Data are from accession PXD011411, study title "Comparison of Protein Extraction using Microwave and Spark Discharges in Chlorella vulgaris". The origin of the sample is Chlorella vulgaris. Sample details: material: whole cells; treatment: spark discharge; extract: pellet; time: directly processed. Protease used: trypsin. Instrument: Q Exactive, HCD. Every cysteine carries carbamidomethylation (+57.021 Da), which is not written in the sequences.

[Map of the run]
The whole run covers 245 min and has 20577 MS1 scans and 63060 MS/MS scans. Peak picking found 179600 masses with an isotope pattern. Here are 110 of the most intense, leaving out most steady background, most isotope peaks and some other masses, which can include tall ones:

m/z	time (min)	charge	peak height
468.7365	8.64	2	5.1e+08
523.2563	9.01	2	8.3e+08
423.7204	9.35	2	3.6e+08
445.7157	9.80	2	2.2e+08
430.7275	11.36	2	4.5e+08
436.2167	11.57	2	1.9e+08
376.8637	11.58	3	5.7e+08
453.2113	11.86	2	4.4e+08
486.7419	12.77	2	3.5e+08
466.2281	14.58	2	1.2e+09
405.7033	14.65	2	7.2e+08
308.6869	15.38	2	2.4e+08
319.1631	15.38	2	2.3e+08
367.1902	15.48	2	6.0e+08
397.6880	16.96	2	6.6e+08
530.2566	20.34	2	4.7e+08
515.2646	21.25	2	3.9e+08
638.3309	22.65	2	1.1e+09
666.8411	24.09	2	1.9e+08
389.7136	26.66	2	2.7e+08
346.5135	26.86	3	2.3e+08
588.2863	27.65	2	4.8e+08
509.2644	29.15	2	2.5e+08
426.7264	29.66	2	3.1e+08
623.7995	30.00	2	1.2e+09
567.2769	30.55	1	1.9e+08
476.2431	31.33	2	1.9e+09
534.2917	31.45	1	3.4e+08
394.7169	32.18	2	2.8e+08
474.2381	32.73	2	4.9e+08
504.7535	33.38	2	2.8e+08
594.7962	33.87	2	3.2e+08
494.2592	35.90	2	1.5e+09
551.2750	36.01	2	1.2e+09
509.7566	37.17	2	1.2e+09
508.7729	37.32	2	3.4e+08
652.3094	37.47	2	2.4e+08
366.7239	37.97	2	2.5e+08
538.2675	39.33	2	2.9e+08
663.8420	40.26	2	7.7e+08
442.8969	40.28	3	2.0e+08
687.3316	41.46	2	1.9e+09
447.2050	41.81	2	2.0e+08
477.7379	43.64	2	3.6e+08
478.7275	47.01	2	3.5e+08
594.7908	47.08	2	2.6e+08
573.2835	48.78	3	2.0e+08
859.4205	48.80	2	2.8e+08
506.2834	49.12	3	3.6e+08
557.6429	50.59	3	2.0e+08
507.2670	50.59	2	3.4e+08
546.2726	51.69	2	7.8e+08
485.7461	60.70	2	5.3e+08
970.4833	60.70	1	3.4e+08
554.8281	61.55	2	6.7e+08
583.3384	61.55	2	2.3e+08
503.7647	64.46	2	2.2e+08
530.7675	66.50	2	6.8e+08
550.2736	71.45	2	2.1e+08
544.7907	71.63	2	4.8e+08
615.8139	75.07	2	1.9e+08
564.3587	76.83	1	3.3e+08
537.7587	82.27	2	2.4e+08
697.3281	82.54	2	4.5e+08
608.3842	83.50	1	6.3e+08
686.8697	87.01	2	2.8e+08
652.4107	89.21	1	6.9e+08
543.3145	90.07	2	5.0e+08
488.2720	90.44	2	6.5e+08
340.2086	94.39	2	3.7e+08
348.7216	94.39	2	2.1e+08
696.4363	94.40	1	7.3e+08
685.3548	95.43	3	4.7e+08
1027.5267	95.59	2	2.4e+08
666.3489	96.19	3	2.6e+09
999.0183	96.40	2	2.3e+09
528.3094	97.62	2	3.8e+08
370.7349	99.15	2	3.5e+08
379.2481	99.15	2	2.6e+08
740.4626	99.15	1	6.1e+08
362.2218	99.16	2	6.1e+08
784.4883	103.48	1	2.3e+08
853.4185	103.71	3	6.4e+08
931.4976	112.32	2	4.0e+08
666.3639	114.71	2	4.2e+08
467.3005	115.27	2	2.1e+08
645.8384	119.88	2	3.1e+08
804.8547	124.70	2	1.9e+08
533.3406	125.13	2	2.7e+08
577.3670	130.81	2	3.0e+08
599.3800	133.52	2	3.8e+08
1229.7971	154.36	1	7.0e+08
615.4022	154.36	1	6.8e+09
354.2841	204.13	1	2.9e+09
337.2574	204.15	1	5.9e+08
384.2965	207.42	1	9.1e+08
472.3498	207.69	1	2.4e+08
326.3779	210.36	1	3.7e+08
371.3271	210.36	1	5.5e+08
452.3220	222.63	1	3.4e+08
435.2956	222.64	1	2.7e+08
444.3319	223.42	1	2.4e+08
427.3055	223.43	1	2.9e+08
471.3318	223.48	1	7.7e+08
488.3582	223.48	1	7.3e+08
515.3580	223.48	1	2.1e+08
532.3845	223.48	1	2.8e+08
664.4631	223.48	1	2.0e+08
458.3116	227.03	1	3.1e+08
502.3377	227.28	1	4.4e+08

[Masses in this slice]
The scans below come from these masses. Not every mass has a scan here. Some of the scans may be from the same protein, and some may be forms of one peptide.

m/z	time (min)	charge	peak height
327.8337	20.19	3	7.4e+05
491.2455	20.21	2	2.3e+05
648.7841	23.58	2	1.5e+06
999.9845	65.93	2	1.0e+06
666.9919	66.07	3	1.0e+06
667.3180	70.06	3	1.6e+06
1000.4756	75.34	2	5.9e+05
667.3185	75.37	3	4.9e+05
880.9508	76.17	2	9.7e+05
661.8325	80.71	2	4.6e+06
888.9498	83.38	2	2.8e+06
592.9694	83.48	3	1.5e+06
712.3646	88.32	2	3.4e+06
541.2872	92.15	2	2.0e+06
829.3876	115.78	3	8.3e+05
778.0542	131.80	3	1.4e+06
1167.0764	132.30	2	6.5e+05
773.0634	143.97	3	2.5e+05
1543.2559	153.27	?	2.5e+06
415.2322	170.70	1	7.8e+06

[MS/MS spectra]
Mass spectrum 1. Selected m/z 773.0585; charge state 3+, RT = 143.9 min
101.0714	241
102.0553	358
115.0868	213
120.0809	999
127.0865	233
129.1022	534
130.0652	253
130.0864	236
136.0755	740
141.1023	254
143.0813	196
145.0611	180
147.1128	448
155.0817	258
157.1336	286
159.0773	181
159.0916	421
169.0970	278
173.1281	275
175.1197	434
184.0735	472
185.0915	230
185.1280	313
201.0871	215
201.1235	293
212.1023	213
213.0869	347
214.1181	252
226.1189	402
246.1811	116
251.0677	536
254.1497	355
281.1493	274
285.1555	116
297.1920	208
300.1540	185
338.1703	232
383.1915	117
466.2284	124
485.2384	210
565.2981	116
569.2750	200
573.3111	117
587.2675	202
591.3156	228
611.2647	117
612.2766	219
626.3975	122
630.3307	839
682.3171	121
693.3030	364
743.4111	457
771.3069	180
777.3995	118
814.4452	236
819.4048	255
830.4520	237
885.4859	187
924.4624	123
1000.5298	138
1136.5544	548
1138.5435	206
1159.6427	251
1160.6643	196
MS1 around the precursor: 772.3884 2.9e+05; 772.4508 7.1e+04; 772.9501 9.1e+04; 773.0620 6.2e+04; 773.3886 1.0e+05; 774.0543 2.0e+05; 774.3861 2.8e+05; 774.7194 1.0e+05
Peak identities: [(175.1197, "y1 +R"), (777.3995, "y6"), (924.4624, "y7 +F"), (1136.5544, "y9 +PD"), (143.0813, "b2 +AA"), (214.1181, "b3 +A"), (285.1555, "b4 +A"), (485.2384, "b6 +AE"), (573.3111, "y5-H2O"), (115.0868, "a2"), (226.1189, "internal PAG"), (254.1497, "internal GVP"), (300.1540, "internal EAV"), (102.0553, "E immonium"), (120.0809, "F immonium"), (159.0916, "W immonium")]
Call: AAAAAEAEAVPAGVPDFWMTALR with an M+2 precursor
How sure: 80%
Source protein: Nucleosome assembly protein (D9Q98_007763, A0A9D4YTH1), if the peptide is right

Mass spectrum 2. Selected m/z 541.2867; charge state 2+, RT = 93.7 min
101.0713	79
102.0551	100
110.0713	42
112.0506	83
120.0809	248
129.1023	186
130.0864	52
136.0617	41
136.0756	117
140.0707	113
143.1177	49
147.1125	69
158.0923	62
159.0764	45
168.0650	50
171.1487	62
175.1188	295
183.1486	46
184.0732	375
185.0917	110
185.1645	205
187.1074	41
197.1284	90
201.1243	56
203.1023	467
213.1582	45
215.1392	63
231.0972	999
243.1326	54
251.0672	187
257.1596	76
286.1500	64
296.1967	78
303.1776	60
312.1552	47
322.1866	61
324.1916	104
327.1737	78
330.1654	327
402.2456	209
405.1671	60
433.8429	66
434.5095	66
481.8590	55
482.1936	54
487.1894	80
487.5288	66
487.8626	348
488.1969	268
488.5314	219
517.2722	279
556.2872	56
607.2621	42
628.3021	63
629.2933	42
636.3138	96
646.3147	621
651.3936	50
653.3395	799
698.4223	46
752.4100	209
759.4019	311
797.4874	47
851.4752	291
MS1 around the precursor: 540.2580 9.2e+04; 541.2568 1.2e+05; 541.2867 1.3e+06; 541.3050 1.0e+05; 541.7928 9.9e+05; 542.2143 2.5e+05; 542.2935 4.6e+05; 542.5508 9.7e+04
Peak identities: [(175.1188, "y1 +R"), (322.1866, "y2 +F"), (556.2872, "y4 +SF"), (653.3395, "y5 +P"), (327.1737, "y5++"), (752.4100, "y6 +V"), (851.4752, "y7 +V"), (231.0972, "b2 +TE"), (330.1654, "b3 +V"), (158.0923, "y1-NH3"), (636.3138, "y5-NH3"), (312.1552, "b3-H2O"), (203.1023, "a2"), (185.0917, "internal PS"), (197.1284, "internal VP"), (296.1967, "internal VVP"), (102.0551, "E immonium"), (120.0809, "F immonium")]
Call: TEVVPSFFR
How sure: 99%
Source protein: Nucleosome assembly protein (D9Q98_007763, A0A9D4YTH1)

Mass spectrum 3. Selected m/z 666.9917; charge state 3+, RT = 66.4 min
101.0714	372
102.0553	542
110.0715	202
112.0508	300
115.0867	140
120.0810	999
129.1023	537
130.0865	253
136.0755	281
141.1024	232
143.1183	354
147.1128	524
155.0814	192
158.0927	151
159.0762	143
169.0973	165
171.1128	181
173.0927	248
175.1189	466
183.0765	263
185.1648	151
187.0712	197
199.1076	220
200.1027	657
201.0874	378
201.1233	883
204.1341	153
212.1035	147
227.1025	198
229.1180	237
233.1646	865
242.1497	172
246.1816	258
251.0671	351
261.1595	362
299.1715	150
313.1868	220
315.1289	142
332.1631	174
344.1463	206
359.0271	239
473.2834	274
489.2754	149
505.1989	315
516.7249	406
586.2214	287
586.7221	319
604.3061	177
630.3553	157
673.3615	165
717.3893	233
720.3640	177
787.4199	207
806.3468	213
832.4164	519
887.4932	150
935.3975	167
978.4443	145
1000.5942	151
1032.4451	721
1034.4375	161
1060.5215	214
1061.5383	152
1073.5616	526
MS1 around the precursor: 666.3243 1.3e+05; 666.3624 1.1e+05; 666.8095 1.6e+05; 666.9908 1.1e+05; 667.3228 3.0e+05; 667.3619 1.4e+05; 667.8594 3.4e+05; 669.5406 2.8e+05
Peak identities: [(147.1128, "y1 +K"), (204.1341, "y2 +G"), (806.3468, "y7"), (935.3975, "y8 +E"), (1032.4451, "y9 +P"), (516.7249, "y9++"), (200.1027, "b2 +AQ"), (313.1868, "b3 +I"), (129.1023, "y1-H2O"), (130.0865, "y1-NH3"), (183.0765, "b2-NH3"), (101.0714, "Q immonium"), (102.0553, "E immonium")]
Call: AQIVNGLAEAPENETEEGK
How sure: 90%
Source protein: Nucleosome assembly protein (D9Q98_007763, A0A9D4YTH1)

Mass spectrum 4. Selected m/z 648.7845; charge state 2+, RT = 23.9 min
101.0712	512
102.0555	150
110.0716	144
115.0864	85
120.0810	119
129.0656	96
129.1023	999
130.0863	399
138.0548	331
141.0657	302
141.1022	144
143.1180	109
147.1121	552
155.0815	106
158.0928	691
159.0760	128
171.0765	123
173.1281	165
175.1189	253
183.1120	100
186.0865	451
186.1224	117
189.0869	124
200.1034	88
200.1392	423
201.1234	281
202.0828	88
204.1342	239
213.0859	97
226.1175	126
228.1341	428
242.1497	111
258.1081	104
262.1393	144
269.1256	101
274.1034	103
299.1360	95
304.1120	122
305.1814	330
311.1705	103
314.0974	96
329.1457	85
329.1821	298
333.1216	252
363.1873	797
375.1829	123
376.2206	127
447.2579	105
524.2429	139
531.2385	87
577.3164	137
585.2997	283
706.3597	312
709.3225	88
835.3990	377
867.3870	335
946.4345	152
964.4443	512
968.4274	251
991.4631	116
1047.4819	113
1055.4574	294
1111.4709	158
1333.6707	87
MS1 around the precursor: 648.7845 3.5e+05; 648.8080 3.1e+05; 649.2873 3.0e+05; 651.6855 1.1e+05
Peak identities: [(147.1121, "y1 +K"), (262.1393, "y2 +D"), (363.1873, "y3 +T"), (577.3164, "y5 +TI"), (706.3597, "y6 +E"), (835.3990, "y7 +E"), (964.4443, "y8 +E"), (1111.4709, "y9 +M(ox)"), (186.0865, "b2 +NA"), (333.1216, "b3 +M(ox)"), (129.1023, "y1-H2O"), (130.0863, "y1-NH3"), (946.4345, "y8-H2O"), (1047.4819, "y9-CH4SO"), (269.1256, "b3-CH4SO"), (158.0928, "a2"), (102.0555, "E immonium")]
Call: NAM(ox)EEETITDK
How sure: 99%
Source protein: Nucleosome assembly protein (D9Q98_007763, A0A9D4YTH1)

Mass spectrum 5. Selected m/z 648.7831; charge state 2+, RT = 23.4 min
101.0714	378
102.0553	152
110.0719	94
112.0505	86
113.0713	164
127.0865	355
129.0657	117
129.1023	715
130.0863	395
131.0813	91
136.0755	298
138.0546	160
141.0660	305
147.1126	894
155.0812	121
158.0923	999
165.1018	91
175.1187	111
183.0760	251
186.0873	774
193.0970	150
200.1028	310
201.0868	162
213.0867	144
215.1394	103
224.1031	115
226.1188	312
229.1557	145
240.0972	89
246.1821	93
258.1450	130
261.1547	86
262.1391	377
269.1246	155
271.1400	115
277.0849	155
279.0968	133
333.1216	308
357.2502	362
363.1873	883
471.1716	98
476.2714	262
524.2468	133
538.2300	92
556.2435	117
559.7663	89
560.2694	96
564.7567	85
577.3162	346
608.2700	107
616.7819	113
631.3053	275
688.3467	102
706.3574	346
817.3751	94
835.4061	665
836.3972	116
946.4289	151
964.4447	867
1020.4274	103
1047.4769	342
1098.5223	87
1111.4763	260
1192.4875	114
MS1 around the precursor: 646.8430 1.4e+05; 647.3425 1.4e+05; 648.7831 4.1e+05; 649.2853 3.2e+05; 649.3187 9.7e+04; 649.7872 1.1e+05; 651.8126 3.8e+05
Same precursor as scan 4. Recurring here: scan 4's y1, y2, y3, y5, y6, y7, y8 and y9.
Peak identities: [(147.1126, "y1 +K"), (262.1391, "y2 +D"), (363.1873, "y3 +T"), (476.2714, "y4 +I"), (577.3162, "y5 +T"), (706.3574, "y6 +E"), (835.4061, "y7 +E"), (964.4447, "y8 +E"), (1111.4763, "y9 +M(ox)"), (556.2435, "y9++"), (186.0873, "b2 +NA"), (333.1216, "b3 +M(ox)"), (129.1023, "y1-H2O"), (130.0863, "y1-NH3"), (688.3467, "y6-H2O"), (946.4289, "y8-H2O"), (1047.4769, "y9-CH4SO"), (524.2468, "y9-CH4SO++"), (269.1246, "b3-CH4SO"), (158.0923, "a2"), (616.7819, "precursor-CH4SO++"), (215.1394, "internal TI"), (277.0849, "internal M(ox)E"), (102.0553, "E immonium")]
Call: NAM(ox)EEETITDK
How sure: 99%
Source protein: Nucleosome assembly protein (D9Q98_007763, A0A9D4YTH1)

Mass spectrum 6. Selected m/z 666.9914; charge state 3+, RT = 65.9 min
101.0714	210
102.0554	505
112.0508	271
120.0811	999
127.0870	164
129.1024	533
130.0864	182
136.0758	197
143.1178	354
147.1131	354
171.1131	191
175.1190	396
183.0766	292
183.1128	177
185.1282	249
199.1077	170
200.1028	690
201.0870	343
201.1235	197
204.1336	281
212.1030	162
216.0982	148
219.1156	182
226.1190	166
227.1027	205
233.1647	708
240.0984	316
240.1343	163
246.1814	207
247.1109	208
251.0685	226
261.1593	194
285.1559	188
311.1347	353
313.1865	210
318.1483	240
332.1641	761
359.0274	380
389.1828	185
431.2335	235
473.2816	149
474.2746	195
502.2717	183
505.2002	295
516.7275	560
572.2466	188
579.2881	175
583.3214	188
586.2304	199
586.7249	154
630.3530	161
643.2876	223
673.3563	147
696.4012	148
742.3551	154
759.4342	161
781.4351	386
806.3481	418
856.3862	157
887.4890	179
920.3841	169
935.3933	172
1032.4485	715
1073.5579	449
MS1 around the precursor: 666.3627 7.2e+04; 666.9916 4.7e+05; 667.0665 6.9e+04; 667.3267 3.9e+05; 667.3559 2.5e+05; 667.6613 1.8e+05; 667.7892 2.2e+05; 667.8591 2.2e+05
The same precursor as scan 3. Recurring here: that scan's b2, b3, y1, y2, y7, y8, y9 and y9++.
Peak identities: [(147.1131, "y1 +K"), (204.1336, "y2 +G"), (806.3481, "y7"), (935.3933, "y8 +E"), (1032.4485, "y9 +P"), (516.7275, "y9++"), (200.1028, "b2 +AQ"), (313.1865, "b3 +I"), (583.3214, "b6 +VNG"), (696.4012, "b7 +L"), (129.1024, "y1-H2O"), (130.0864, "y1-NH3"), (643.2876, "y12-H2O++"), (183.0766, "b2-NH3"), (285.1559, "internal NGL"), (101.0714, "Q immonium"), (102.0554, "E immonium")]
Call: AQIVNGLAEAPENETEEGK
How sure: 99%
Source protein: Nucleosome assembly protein (D9Q98_007763, A0A9D4YTH1)

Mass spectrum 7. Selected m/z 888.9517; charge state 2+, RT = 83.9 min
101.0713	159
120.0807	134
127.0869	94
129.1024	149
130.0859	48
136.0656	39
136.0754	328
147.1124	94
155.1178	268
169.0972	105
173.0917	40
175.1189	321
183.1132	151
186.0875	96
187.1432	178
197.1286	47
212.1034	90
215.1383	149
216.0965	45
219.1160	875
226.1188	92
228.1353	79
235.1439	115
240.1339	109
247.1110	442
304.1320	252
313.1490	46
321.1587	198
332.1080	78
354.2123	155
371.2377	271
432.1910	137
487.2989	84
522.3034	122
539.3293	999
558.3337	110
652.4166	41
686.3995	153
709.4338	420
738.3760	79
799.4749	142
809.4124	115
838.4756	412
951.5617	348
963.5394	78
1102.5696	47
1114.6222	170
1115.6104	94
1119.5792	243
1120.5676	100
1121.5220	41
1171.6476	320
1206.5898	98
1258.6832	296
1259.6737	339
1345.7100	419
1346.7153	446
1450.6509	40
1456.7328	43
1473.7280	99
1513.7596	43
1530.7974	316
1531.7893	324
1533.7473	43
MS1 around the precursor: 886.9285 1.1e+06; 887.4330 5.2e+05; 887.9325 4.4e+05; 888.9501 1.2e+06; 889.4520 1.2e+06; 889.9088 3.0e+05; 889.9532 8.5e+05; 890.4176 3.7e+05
Peak identities: [(175.1189, "y1 +R"), (371.2377, "y3 +PV"), (539.3293, "y5 +PA"), (652.4166, "y6 +L"), (709.4338, "y7 +G"), (838.4756, "y8 +E"), (951.5617, "y9 +I"), (1114.6222, "y10 +Y"), (1171.6476, "y11 +G"), (1258.6832, "y12 +S"), (1345.7100, "y13 +S"), (1530.7974, "y15 +GQ"), (247.1110, "b2 +M(ox)V"), (304.1320, "b3 +G"), (432.1910, "b4 +Q"), (354.2123, "y3-NH3"), (522.3034, "y5-NH3"), (1456.7328, "y14-NH3"), (1513.7596, "y15-NH3"), (183.1132, "b2-CH4SO"), (240.1339, "b3-CH4SO"), (219.1160, "a2"), (169.0972, "internal PA"), (186.0875, "internal GQ"), (197.1286, "internal PV"), (216.0965, "internal QS"), (101.0713, "Q immonium"), (136.0754, "Y immonium"), (1346.7153, "y13 iso1"), (1531.7893, "y15 iso1")]
Call: M(ox)VGQSSGYIEGLPAPVR
How sure: 99%
Source protein: Nucleosome assembly protein (D9Q98_007763, A0A9D4YTH1)

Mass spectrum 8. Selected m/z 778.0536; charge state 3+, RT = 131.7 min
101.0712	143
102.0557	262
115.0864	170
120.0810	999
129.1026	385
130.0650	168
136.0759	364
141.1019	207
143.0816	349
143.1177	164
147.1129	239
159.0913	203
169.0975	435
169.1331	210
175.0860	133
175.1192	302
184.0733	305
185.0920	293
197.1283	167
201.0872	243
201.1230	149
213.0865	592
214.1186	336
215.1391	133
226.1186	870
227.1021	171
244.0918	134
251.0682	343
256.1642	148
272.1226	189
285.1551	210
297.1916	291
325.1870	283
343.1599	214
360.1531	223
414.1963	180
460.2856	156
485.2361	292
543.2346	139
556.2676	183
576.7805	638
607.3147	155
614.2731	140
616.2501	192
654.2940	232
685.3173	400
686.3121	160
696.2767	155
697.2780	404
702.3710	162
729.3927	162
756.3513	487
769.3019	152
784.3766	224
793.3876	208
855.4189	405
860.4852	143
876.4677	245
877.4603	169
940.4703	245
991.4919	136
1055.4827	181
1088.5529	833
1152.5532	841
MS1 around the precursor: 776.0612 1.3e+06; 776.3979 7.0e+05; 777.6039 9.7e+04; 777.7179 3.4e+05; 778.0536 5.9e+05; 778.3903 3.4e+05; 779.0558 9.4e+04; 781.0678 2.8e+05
Peak identities: [(175.1192, "y1 +R"), (460.2856, "y4 +TAL"), (607.3147, "y5 +M(ox)"), (793.3876, "y6 +W"), (940.4703, "y7 +F"), (1055.4827, "y8 +D"), (1152.5532, "y9 +P"), (576.7805, "y9++"), (143.0816, "b2 +AA"), (214.1186, "b3 +A"), (285.1551, "b4 +A"), (485.2361, "b6 +AE"), (556.2676, "b7 +A"), (685.3173, "b8 +E"), (756.3513, "b9 +A"), (855.4189, "b10 +V"), (876.4677, "y7-CH4SO"), (991.4919, "y8-CH4SO"), (1088.5529, "y9-CH4SO"), (115.0864, "a2"), (226.1186, "internal PAG"), (272.1226, "internal AAE"), (325.1870, "internal VPAG"), (343.1599, "internal AAAE"), (360.1531, "internal PDF"), (102.0557, "E immonium"), (120.0810, "F immonium"), (159.0913, "W immonium")]
Call: AAAAAEAEAVPAGVPDFWM(ox)TALR with an M+1 precursor
How sure: 98%
Source protein: Nucleosome assembly protein (D9Q98_007763, A0A9D4YTH1)

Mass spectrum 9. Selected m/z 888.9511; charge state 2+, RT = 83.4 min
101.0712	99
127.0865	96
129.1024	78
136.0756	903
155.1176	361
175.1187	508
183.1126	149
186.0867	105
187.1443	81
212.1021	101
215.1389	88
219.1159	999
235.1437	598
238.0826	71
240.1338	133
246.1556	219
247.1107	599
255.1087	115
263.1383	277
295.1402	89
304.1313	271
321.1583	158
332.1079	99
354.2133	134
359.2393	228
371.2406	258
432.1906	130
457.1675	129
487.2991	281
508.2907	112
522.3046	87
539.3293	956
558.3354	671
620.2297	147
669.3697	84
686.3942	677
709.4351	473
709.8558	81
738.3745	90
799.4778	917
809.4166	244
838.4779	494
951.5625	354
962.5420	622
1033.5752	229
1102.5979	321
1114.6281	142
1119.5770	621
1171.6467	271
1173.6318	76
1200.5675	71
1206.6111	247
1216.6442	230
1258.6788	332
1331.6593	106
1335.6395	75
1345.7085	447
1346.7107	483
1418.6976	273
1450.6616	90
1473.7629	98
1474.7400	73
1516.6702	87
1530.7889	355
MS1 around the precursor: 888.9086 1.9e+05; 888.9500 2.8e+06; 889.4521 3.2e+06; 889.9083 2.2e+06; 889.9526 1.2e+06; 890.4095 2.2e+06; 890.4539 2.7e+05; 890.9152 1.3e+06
Same precursor as scan 7. The peaks in common include scan 7's y7, y8, y9, y10, y11, y12, y13 and y15.
Peak identities: [(175.1187, "y1 +R"), (371.2406, "y3 +PV"), (539.3293, "y5 +PA"), (709.4351, "y7 +GL"), (838.4779, "y8 +E"), (951.5625, "y9 +I"), (1114.6281, "y10 +Y"), (1171.6467, "y11 +G"), (1258.6788, "y12 +S"), (1345.7085, "y13 +S"), (1473.7629, "y14 +Q"), (1530.7889, "y15 +G"), (247.1107, "b2 +M(ox)V"), (304.1313, "b3 +G"), (432.1906, "b4 +Q"), (354.2133, "y3-NH3"), (522.3046, "y5-NH3"), (183.1126, "b2-CH4SO"), (240.1338, "b3-CH4SO"), (219.1159, "a2"), (186.0867, "internal GQ"), (101.0712, "Q immonium"), (136.0756, "Y immonium"), (1346.7107, "y13 iso1")]
Call: M(ox)VGQSSGYIEGLPAPVR
How sure: 99%
Source protein: Nucleosome assembly protein (D9Q98_007763, A0A9D4YTH1)

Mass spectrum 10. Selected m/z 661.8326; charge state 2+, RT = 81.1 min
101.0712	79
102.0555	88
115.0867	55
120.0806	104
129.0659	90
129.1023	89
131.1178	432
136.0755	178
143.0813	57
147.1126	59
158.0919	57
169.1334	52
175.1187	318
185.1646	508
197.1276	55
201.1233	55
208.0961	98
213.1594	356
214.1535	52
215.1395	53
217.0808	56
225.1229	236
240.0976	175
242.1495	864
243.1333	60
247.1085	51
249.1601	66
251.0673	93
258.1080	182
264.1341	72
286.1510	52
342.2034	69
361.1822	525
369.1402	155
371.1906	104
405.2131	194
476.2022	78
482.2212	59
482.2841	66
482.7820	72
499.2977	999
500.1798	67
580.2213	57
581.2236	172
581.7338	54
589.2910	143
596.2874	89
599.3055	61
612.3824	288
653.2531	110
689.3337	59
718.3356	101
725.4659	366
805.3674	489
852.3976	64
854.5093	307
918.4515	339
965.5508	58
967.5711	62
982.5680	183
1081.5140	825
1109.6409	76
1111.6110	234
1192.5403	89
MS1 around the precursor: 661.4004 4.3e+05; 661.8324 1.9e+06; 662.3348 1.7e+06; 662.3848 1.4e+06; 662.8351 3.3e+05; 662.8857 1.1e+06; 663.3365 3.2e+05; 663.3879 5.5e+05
Peak identities: [(175.1187, "y1 +R"), (361.1822, "y3 +GE"), (589.2910, "y5 +LD"), (718.3356, "y6 +E"), (805.3674, "y7 +S"), (918.4515, "y8 +L"), (1081.5140, "y9 +Y"), (242.1495, "b2 +IQ"), (405.2131, "b3 +Y"), (158.0919, "y1-NH3"), (286.1510, "y2-H2O"), (1192.5403, "y10-NH3"), (596.2874, "y10-H2O++"), (225.1229, "b2-NH3"), (214.1535, "a2"), (201.1233, "internal LS"), (215.1395, "internal EL-CO"), (217.0808, "internal SE"), (243.1333, "internal EL"), (101.0712, "Q immonium"), (102.0555, "E immonium"), (136.0755, "Y immonium")]
Call: IQYLSELDGER
How sure: 99%
Source protein: Nucleosome assembly protein (D9Q98_007763, A0A9D4YTH1)
Further peaks fit a co-eluting peptide: VLEQELIPVQR [z=2] - b2 213.1594, b3 342.2034, y4 499.2977, b5 599.3055, y5 612.3824, y6 725.4659, y7 854.5093, y8 982.5680, y9 1111.6110

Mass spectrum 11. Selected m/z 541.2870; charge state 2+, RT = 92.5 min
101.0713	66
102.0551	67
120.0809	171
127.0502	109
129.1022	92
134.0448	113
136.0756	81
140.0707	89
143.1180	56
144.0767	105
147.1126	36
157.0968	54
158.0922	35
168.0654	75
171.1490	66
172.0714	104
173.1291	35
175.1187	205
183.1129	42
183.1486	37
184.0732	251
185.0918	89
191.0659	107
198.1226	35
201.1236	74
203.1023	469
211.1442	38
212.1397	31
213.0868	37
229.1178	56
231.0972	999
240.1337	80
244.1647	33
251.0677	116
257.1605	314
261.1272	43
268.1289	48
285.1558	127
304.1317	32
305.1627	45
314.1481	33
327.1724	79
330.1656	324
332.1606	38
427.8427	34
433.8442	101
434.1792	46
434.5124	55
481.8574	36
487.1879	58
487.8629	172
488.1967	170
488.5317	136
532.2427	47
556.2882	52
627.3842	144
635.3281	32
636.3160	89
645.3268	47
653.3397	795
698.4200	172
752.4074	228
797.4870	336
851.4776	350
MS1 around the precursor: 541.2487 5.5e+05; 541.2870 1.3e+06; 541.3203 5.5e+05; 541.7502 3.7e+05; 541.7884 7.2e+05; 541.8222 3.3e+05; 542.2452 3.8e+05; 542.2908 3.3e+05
Same precursor as scan 2. Recurring here: that scan's b2, b3, y1, y4, y5, y5++, y6 and y7.
Peak identities: [(175.1187, "y1 +R"), (556.2882, "y4 +SFF"), (653.3397, "y5 +P"), (327.1724, "y5++"), (752.4074, "y6 +V"), (851.4776, "y7 +V"), (231.0972, "b2 +TE"), (330.1656, "b3 +V"), (158.0922, "y1-NH3"), (305.1627, "y2-NH3"), (635.3281, "y5-H2O"), (636.3160, "y5-NH3"), (213.0868, "b2-H2O"), (203.1023, "a2"), (157.0968, "internal PS-CO"), (185.0918, "internal PS"), (201.1236, "internal EV-CO"), (229.1178, "internal EV"), (314.1481, "internal PSF-H2O"), (332.1606, "internal PSF"), (102.0551, "E immonium"), (120.0809, "F immonium")]
Call: TEVVPSFFR
How sure: 99%
Source protein: Nucleosome assembly protein (D9Q98_007763, A0A9D4YTH1)

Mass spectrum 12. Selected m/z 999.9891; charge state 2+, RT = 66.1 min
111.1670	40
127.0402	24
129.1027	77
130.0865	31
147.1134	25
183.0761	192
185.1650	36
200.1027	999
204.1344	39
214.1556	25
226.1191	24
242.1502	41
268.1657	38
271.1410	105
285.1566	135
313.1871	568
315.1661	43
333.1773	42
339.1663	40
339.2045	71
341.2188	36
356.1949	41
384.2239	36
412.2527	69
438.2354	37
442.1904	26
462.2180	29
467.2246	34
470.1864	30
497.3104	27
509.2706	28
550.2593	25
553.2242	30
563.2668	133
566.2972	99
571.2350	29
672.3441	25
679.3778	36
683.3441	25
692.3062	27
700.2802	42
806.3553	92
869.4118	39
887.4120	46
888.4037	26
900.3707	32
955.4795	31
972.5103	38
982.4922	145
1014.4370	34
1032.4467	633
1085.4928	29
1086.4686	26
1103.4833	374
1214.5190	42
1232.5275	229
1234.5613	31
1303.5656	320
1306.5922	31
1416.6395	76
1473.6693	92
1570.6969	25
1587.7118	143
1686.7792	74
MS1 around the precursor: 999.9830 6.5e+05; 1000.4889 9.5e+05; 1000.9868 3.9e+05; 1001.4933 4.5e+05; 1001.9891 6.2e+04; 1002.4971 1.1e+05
Same neutral mass as scan 3, in a different charge state and at about the same time. Shared peaks include scan 3's b2, b3, y1, y2, y7 and y9.
Peak identities: [(147.1134, "y1 +K"), (204.1344, "y2 +G"), (333.1773, "y3 +E"), (462.2180, "y4 +E"), (563.2668, "y5 +T"), (692.3062, "y6 +E"), (806.3553, "y7 +N"), (1032.4467, "y9 +PE"), (1103.4833, "y10 +A"), (1232.5275, "y11 +E"), (1303.5656, "y12 +A"), (1416.6395, "y13 +L"), (1473.6693, "y14 +G"), (1587.7118, "y15 +N"), (1686.7792, "y16 +V"), (200.1027, "b2 +AQ"), (313.1871, "b3 +I"), (412.2527, "b4 +V"), (129.1027, "y1-H2O"), (130.0865, "y1-NH3"), (315.1661, "y3-H2O"), (1014.4370, "y9-H2O"), (1214.5190, "y11-H2O"), (1570.6969, "y15-NH3"), (183.0761, "b2-NH3"), (509.2706, "b5-NH3"), (566.2972, "b6-NH3"), (679.3778, "b7-NH3"), (214.1556, "internal QI-CO"), (242.1502, "internal QI"), (271.1410, "internal VNG"), (285.1566, "internal NGL"), (341.2188, "internal QIV"), (356.1949, "internal NGLA"), (384.2239, "internal IVNG"), (470.1864, "internal PENE"), (571.2350, "internal PENET"), (700.2802, "internal PENETE")]
Call: AQIVNGLAEAPENETEEGK
How sure: 99%
Source protein: Nucleosome assembly protein (D9Q98_007763, A0A9D4YTH1)

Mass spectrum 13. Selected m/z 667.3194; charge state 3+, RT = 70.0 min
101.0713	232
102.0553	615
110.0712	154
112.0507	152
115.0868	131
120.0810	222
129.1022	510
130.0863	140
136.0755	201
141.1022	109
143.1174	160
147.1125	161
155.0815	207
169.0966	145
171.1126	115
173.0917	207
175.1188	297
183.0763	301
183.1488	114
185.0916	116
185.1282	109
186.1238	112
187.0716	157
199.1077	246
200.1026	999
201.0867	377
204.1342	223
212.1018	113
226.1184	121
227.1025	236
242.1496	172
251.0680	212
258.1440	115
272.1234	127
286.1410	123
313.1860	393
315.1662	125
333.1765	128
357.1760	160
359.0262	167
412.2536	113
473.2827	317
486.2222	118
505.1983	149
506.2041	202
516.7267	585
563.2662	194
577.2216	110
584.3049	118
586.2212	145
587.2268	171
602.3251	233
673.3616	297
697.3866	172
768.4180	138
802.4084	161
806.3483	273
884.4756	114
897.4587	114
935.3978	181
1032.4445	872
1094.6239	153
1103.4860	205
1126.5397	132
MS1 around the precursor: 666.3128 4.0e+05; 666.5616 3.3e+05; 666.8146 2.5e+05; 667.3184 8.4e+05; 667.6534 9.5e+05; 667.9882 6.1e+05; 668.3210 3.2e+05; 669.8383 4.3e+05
Compared with scan 12, the neutral mass is about 0.97 Da heavier. Shared peaks include scan 12's b4, y1, y2, y3, y5, y7, y9 and y10.
Peak identities: [(147.1125, "y1 +K"), (204.1342, "y2 +G"), (333.1765, "y3 +E"), (563.2662, "y5 +TE"), (806.3483, "y7 +NE"), (935.3978, "y8 +E"), (1032.4445, "y9 +P"), (516.7267, "y9++"), (1103.4860, "y10 +A"), (200.1026, "b2 +AQ"), (313.1860, "b3 +I"), (412.2536, "b4 +V"), (584.3049, "b6 +N(deam)G"), (697.3866, "b7 +L"), (768.4180, "b8 +A"), (897.4587, "b9 +E"), (129.1022, "y1-H2O"), (130.0863, "y1-NH3"), (186.1238, "y2-H2O"), (315.1662, "y3-H2O"), (183.0763, "b2-NH3"), (242.1496, "internal GLA"), (272.1234, "internal VN(deam)G"), (286.1410, "internal N(deam)GL"), (357.1760, "internal N(deam)GLA"), (101.0713, "Q immonium"), (102.0553, "E immonium")]
Call: AQIVN(deam)GLAEAPENETEEGK
How sure: 95%
Source protein: Nucleosome assembly protein (D9Q98_007763, A0A9D4YTH1)

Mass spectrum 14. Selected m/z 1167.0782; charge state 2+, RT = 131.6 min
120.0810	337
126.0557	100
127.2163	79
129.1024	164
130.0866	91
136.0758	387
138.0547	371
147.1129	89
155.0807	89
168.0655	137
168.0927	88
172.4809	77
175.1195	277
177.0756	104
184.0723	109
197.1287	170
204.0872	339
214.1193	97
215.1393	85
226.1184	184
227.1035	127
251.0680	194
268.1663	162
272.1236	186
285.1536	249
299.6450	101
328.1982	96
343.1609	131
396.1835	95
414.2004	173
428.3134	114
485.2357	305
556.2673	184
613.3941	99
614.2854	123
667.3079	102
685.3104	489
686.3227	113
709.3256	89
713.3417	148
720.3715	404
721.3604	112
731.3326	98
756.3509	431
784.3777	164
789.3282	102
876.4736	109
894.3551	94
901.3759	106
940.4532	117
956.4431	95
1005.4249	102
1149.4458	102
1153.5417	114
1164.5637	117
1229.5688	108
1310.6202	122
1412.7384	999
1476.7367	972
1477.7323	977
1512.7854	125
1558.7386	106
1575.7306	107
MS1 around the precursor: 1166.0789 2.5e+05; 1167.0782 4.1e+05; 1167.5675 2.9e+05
Peak identities: [(175.1195, "y1 +R"), (940.4532, "y7"), (1476.7367, "y13"), (214.1193, "b3 +AAA"), (285.1536, "b4 +A"), (485.2357, "b6 +AE"), (556.2673, "b7 +A"), (685.3104, "b8 +E"), (756.3509, "b9 +A"), (876.4736, "y7-CH4SO"), (1412.7384, "y13-CH4SO"), (667.3079, "b8-H2O"), (226.1184, "internal PAG"), (268.1663, "internal AVP"), (272.1236, "internal AAE"), (343.1609, "internal AAAE"), (120.0810, "F immonium"), (1477.7323, "y13 iso1")]
Call: AAAAAEAEAVPAGVPDFWM(ox)TALR with an M+2 precursor
How sure: 75%
Alternative assignments: AAAAAEAEAVPAGVPDFW(ox)MTALR with an M+2 precursor (15%)
The peaks do not settle the modification site.
Source protein: Nucleosome assembly protein (D9Q98_007763, A0A9D4YTH1)

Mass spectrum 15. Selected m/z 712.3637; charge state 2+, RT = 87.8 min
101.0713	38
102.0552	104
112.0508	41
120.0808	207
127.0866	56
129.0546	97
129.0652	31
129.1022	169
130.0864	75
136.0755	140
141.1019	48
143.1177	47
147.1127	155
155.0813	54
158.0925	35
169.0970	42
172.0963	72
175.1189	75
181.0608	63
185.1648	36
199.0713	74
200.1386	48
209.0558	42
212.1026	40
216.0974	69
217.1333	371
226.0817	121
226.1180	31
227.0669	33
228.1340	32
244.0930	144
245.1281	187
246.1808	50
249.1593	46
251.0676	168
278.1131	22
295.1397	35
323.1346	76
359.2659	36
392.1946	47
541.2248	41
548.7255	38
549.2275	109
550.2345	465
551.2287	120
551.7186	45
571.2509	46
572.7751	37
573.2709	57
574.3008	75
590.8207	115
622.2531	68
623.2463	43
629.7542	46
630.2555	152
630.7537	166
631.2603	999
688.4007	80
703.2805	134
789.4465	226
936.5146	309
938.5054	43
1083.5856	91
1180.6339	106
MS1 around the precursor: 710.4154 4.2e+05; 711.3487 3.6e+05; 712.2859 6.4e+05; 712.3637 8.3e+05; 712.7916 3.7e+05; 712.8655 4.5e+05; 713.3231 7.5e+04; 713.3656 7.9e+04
Peak identities: [(147.1127, "y1 +K"), (246.1808, "y2 +V"), (359.2659, "y3 +L"), (688.4007, "y6 +NSQ"), (789.4465, "y7 +T"), (936.5146, "y8 +F"), (1083.5856, "y9 +F"), (1180.6339, "y10 +P"), (590.8207, "y10++"), (244.0930, "b2 +EN"), (129.1022, "y1-H2O"), (130.0864, "y1-NH3"), (226.0817, "b2-H2O"), (227.0669, "b2-NH3"), (323.1346, "b3-H2O"), (102.0552, "a1"), (216.0974, "a2"), (392.1946, "internal PFF"), (101.0713, "Q immonium"), (120.0808, "F immonium")]
Call: ENPFFTNSQLVK
How sure: 99%
Source protein: Nucleosome assembly protein (D9Q98_007763, A0A9D4YTH1)

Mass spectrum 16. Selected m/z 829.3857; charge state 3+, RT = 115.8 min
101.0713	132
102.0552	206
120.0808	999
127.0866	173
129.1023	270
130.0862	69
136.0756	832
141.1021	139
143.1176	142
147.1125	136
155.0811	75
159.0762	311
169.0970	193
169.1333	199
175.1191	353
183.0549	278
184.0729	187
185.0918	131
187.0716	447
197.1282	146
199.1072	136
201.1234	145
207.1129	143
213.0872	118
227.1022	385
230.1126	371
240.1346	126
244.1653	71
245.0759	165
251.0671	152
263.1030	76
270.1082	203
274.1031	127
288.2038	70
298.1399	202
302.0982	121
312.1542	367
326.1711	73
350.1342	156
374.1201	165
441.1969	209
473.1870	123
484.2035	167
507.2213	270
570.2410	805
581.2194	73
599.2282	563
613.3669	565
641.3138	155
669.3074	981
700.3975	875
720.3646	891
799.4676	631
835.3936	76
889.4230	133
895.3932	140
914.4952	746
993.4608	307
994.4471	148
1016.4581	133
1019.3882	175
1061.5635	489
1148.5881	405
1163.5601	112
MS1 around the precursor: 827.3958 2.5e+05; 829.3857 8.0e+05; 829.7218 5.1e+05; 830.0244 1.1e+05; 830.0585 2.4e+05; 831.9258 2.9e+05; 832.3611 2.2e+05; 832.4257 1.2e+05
Peak identities: [(175.1191, "y1 +R"), (288.2038, "y2 +L"), (613.3669, "y5 +PEV"), (700.3975, "y6 +S"), (799.4676, "y7 +V"), (914.4952, "y8 +D"), (1061.5635, "y9 +F"), (1148.5881, "y10 +S"), (197.1282, "b2 +PV"), (312.1542, "b3 +D"), (441.1969, "b4 +E"), (570.2410, "b5 +E"), (669.3074, "b6 +V"), (169.1333, "a2"), (641.3138, "a6"), (159.0762, "internal AS"), (185.0918, "internal SP"), (187.0716, "internal GE"), (199.1072, "internal PE-CO"), (227.1022, "internal PE"), (245.0759, "internal DE"), (263.1030, "internal FD"), (274.1031, "internal DAS"), (298.1399, "internal PEA"), (302.0982, "internal GED"), (326.1711, "internal EVP"), (350.1342, "internal SFD"), (374.1201, "internal DEE"), (473.1870, "internal VDEE"), (484.2035, "internal PEAGE"), (599.2282, "internal PEAGED"), (102.0552, "E immonium"), (120.0808, "F immonium")]
Call: PVDEEVPEAGEDASFDVSPEVLR
How sure: 99%
Source protein: Nucleosome assembly protein (D9Q98_007763, A0A9D4YTH1)

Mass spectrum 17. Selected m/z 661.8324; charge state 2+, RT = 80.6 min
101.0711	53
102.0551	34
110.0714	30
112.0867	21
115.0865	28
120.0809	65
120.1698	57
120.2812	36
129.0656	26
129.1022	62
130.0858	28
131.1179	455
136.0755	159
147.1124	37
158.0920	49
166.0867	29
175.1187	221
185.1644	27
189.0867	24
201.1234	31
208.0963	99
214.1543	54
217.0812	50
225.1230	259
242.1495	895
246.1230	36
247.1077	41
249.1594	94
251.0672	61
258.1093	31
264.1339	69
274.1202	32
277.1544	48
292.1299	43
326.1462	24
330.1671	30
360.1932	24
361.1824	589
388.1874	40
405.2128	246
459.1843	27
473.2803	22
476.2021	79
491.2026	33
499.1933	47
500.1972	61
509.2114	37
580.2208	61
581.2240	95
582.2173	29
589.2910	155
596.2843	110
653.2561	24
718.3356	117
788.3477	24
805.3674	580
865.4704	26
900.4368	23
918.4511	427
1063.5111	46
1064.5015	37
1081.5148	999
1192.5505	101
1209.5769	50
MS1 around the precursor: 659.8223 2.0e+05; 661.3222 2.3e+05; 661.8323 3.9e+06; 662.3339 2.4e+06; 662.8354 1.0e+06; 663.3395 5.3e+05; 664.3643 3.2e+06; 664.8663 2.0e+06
Same precursor as scan 10. Recurring here: scan 10's b3, y1, y3, y5, y6, y7, y8 and y9.
Peak identities: [(175.1187, "y1 +R"), (361.1824, "y3 +GE"), (589.2910, "y5 +LD"), (718.3356, "y6 +E"), (805.3674, "y7 +S"), (918.4511, "y8 +L"), (1081.5148, "y9 +Y"), (1209.5769, "y10 +Q"), (242.1495, "b2 +IQ"), (405.2128, "b3 +Y"), (158.0920, "y1-NH3"), (459.1843, "y4-NH3"), (788.3477, "y7-NH3"), (900.4368, "y8-H2O"), (1063.5111, "y9-H2O"), (1192.5505, "y10-NH3"), (596.2843, "y10-H2O++"), (225.1230, "b2-NH3"), (388.1874, "b3-NH3"), (214.1543, "a2"), (189.0867, "internal SE-CO"), (201.1234, "internal LS"), (217.0812, "internal SE"), (249.1594, "internal YL-CO"), (264.1339, "internal QY-CO"), (277.1544, "internal YL"), (292.1299, "internal QY"), (330.1671, "internal LSE"), (101.0711, "Q immonium"), (102.0551, "E immonium"), (112.0867, "R-NH3 immonium"), (136.0755, "Y immonium")]
Call: IQYLSELDGER
How sure: 99%
Source protein: Nucleosome assembly protein (D9Q98_007763, A0A9D4YTH1)

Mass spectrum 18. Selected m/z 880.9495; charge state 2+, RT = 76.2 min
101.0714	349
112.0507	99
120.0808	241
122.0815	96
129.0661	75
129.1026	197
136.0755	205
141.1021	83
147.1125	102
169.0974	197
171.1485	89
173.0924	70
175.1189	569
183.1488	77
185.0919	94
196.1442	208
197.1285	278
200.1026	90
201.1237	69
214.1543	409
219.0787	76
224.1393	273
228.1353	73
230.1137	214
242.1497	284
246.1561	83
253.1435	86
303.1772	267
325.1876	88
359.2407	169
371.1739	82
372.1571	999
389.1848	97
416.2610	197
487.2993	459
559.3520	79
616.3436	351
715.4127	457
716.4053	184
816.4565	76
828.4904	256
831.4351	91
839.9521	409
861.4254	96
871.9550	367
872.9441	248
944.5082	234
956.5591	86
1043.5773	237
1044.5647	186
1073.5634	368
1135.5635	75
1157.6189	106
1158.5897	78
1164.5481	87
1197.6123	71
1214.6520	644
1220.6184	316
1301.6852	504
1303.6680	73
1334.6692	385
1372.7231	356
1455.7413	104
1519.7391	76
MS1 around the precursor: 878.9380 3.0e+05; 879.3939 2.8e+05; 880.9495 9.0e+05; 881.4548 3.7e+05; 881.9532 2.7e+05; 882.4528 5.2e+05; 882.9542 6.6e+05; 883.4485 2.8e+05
Peak identities: [(175.1189, "y1 +R"), (303.1772, "y2 +Q"), (416.2610, "y3 +L"), (487.2993, "y4 +A"), (616.3436, "y5 +E"), (715.4127, "y6 +V"), (828.4904, "y7 +L"), (956.5591, "y8 +Q"), (1043.5773, "y9 +S"), (1157.6189, "y10 +N"), (1214.6520, "y11 +G"), (1301.6852, "y12 +S"), (1372.7231, "y13 +A"), (1519.7391, "y14 +M(ox)"), (242.1497, "b2 +QL"), (389.1848, "b3 +M(ox)"), (1197.6123, "y11-NH3"), (224.1393, "b2-H2O"), (325.1876, "b3-CH4SO"), (371.1739, "b3-H2O"), (372.1571, "b3-NH3"), (101.0714, "a1"), (214.1543, "a2"), (871.9550, "precursor-H2O++"), (219.0787, "internal M(ox)A")]
Call: QLM(ox)ASGNSQLVEALQR
How sure: 99%
Source protein: Nucleosome assembly protein (D9Q98_007763, A0A9D4YTH1)

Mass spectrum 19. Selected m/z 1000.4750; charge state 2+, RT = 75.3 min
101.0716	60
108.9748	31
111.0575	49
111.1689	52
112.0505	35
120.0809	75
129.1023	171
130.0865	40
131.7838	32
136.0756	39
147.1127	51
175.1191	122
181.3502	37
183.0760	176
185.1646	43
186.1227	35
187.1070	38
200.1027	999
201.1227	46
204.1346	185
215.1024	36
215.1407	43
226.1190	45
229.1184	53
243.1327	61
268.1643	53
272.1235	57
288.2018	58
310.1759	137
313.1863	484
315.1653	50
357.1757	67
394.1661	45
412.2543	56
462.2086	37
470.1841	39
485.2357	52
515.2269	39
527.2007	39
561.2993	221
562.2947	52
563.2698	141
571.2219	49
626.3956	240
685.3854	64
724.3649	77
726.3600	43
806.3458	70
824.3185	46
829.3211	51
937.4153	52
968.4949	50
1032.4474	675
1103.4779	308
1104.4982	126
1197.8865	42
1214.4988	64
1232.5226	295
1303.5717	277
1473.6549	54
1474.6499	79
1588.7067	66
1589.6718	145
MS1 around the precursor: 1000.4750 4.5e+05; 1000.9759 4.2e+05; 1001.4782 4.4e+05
Same neutral mass as scan 13, at another charge, but 5 min later. The peaks in common include that scan's b3, b4, y1, y2, y5, y7, y9 and y10.
Peak identities: [(147.1127, "y1 +K"), (204.1346, "y2 +G"), (563.2698, "y5 +TEE"), (806.3458, "y7 +NE"), (1032.4474, "y9 +PE"), (1103.4779, "y10 +A"), (1232.5226, "y11 +E"), (1303.5717, "y12 +A"), (1473.6549, "y14 +GL"), (1588.7067, "y15 +N(deam)"), (200.1027, "b2 +AQ"), (313.1863, "b3 +I"), (412.2543, "b4 +V"), (968.4949, "b10"), (129.1023, "y1-H2O"), (130.0865, "y1-NH3"), (186.1227, "y2-H2O"), (187.1070, "y2-NH3"), (315.1653, "y3-H2O"), (1214.4988, "y11-H2O"), (183.0760, "b2-NH3"), (215.1024, "internal VN(deam)"), (272.1235, "internal VN(deam)G"), (357.1757, "internal N(deam)GLA"), (470.1841, "internal PENE"), (101.0716, "Q immonium"), (1474.6499, "y14 iso1")]
Call: AQIVN(deam)GLAEAPENETEEGK
How sure: 90%
Source protein: Nucleosome assembly protein (D9Q98_007763, A0A9D4YTH1)

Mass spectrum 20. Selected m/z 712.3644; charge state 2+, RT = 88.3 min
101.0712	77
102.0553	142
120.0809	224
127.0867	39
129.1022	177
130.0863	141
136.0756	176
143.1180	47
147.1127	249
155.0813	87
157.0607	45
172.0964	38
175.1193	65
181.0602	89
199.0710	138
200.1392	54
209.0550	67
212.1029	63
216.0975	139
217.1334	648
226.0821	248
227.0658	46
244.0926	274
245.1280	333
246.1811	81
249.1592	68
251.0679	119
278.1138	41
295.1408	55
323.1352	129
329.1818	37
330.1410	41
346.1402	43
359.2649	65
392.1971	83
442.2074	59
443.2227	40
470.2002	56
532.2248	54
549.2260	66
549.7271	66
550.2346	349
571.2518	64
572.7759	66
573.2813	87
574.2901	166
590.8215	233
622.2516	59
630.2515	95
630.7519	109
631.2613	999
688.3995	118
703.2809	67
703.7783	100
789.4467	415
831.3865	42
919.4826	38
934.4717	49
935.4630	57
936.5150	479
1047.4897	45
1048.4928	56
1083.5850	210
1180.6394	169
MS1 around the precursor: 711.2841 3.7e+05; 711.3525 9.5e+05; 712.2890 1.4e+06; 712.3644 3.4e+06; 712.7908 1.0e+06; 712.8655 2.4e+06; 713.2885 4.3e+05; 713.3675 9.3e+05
The same precursor as scan 15. The peaks in common include that scan's y2, y3, y6, y7, y8, y9, y10 and y10++.
Peak identities: [(147.1127, "y1 +K"), (246.1811, "y2 +V"), (359.2649, "y3 +L"), (688.3995, "y6 +NSQ"), (789.4467, "y7 +T"), (936.5150, "y8 +F"), (1083.5850, "y9 +F"), (1180.6394, "y10 +P"), (590.8215, "y10++"), (244.0926, "b2 +EN"), (129.1022, "y1-H2O"), (130.0863, "y1-NH3"), (919.4826, "y8-NH3"), (226.0821, "b2-H2O"), (227.0658, "b2-NH3"), (323.1352, "b3-H2O"), (470.2002, "b4-H2O"), (102.0553, "a1"), (216.0975, "a2"), (329.1818, "internal SQL"), (330.1410, "internal NSQ"), (392.1971, "internal PFF"), (443.2227, "internal NSQL"), (101.0712, "Q immonium"), (120.0809, "F immonium")]
Call: ENPFFTNSQLVK
How sure: 99%
Source protein: Nucleosome assembly protein (D9Q98_007763, A0A9D4YTH1)

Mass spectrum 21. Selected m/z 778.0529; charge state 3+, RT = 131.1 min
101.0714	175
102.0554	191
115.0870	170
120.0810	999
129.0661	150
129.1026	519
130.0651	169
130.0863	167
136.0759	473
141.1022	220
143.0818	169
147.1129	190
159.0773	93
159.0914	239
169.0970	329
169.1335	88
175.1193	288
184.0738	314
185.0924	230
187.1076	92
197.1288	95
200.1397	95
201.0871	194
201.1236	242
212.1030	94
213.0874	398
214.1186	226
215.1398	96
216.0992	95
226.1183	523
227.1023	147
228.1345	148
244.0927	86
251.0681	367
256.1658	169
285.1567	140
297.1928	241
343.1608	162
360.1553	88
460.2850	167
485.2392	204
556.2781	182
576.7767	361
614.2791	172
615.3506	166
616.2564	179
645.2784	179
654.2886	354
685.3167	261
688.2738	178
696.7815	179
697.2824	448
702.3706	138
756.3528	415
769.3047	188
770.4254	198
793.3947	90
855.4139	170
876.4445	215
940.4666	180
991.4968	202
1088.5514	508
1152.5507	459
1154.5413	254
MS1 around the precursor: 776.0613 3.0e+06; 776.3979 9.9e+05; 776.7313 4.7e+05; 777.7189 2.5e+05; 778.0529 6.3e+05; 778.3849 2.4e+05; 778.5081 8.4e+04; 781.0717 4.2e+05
Peak identities: [(175.1193, "y1 +R"), (460.2850, "y4 +TAL"), (793.3947, "y6 +WM(ox)"), (940.4666, "y7 +F"), (1152.5507, "y9 +PD"), (576.7767, "y9++"), (143.0818, "b2 +AA"), (214.1186, "b3 +A"), (285.1567, "b4 +A"), (485.2392, "b6 +AE"), (556.2781, "b7 +A"), (685.3167, "b8 +E"), (756.3528, "b9 +A"), (855.4139, "b10 +V"), (991.4968, "y8-CH4SO"), (1088.5514, "y9-CH4SO"), (115.0870, "a2"), (226.1183, "internal PAG"), (228.1345, "internal AGV"), (343.1608, "internal AAAE"), (360.1553, "internal PDF"), (102.0554, "E immonium"), (120.0810, "F immonium"), (159.0914, "W immonium")]
Call: AAAAAEAEAVPAGVPDFWM(ox)TALR with an M+1 precursor
How sure: 85%
Alternative assignments: AAAAAEAEAVPAGVPDFW(ox)MTALR with an M+1 precursor (10%)
The peaks do not settle the modification site.
Source protein: Nucleosome assembly protein (D9Q98_007763, A0A9D4YTH1)

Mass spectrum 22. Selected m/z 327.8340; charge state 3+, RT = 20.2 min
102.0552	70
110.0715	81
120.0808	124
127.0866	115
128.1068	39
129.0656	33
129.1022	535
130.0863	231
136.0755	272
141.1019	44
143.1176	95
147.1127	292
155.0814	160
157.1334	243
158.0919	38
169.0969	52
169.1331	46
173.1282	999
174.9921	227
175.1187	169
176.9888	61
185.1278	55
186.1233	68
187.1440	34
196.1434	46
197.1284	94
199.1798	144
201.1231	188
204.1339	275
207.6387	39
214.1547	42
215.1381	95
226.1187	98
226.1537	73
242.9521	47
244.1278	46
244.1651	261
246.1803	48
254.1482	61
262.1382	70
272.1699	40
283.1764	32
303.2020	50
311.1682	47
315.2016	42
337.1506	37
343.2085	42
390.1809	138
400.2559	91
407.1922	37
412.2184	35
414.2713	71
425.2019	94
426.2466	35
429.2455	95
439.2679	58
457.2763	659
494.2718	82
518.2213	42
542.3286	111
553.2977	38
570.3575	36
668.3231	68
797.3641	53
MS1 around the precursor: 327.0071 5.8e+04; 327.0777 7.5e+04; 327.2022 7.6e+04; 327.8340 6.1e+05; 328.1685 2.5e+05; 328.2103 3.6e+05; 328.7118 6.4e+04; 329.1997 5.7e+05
Peak identities: [(147.1127, "y1 +K"), (262.1382, "y2 +D"), (425.2019, "y3 +Y"), (553.2977, "y4 +K"), (668.3231, "y5 +D"), (797.3641, "y6 +E"), (185.1278, "b2 +AL"), (129.1022, "y1-H2O"), (130.0863, "y1-NH3"), (244.1278, "y2-H2O"), (407.1922, "y3-H2O"), (390.1809, "y6-H2O++"), (157.1334, "a2"), (102.0552, "E immonium"), (136.0755, "Y immonium")]
Call: ALEDKYDK
How sure: 99%
Source protein: Nucleosome assembly protein (D9Q98_007763, A0A9D4YTH1)

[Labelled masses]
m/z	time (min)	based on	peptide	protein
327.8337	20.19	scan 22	ALEDKYDK	Nucleosome assembly protein (A0A9D4YTH1)
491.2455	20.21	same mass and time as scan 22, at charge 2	ALEDKYDK	Nucleosome assembly protein (A0A9D4YTH1)
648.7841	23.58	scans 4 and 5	NAM(ox)EEETITDK	Nucleosome assembly protein (A0A9D4YTH1)
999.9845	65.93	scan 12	AQIVNGLAEAPENETEEGK	Nucleosome assembly protein (A0A9D4YTH1)
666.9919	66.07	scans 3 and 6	AQIVNGLAEAPENETEEGK	Nucleosome assembly protein (A0A9D4YTH1)
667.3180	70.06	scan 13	AQIVN(deam)GLAEAPENETEEGK	Nucleosome assembly protein (A0A9D4YTH1)
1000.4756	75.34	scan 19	AQIVN(deam)GLAEAPENETEEGK	Nucleosome assembly protein (A0A9D4YTH1)
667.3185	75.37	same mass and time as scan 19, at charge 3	AQIVN(deam)GLAEAPENETEEGK	Nucleosome assembly protein (A0A9D4YTH1)
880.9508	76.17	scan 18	QLM(ox)ASGNSQLVEALQR	Nucleosome assembly protein (A0A9D4YTH1)
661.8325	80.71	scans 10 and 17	IQYLSELDGER	Nucleosome assembly protein (A0A9D4YTH1)
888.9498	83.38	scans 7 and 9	M(ox)VGQSSGYIEGLPAPVR	Nucleosome assembly protein (A0A9D4YTH1)
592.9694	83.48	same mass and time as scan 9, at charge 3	M(ox)VGQSSGYIEGLPAPVR	Nucleosome assembly protein (A0A9D4YTH1)
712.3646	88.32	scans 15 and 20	ENPFFTNSQLVK	Nucleosome assembly protein (A0A9D4YTH1)
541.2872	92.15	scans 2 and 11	TEVVPSFFR	Nucleosome assembly protein (A0A9D4YTH1)
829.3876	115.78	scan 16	PVDEEVPEAGEDASFDVSPEVLR	Nucleosome assembly protein (A0A9D4YTH1)
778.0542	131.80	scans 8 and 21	AAAAAEAEAVPAGVPDFWM(ox)TALR with an M+1 precursor	Nucleosome assembly protein (A0A9D4YTH1)
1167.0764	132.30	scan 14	AAAAAEAEAVPAGVPDFWM(ox)TALR with an M+2 precursor (site uncertain)	Nucleosome assembly protein (A0A9D4YTH1)
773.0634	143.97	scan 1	AAAAAEAEAVPAGVPDFWMTALR with an M+2 precursor (uncertain)	Nucleosome assembly protein (A0A9D4YTH1), if the peptide is right
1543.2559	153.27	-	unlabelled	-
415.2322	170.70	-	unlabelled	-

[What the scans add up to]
- Scans 2, 3, 4, 5, 6, 7, 8, 9, 10, 11, 12, 13, 14, 15, 16, 17, 18, 19, 20, 21 and 22: 10 peptides of Nucleosome assembly protein (D9Q98_007763, A0A9D4YTH1). These scans cover residues 5-43, 48-64, 67-77, 90-97, 107-159, 195-206 and 256-264 of its 382 residues. Scan 1 may belong here too.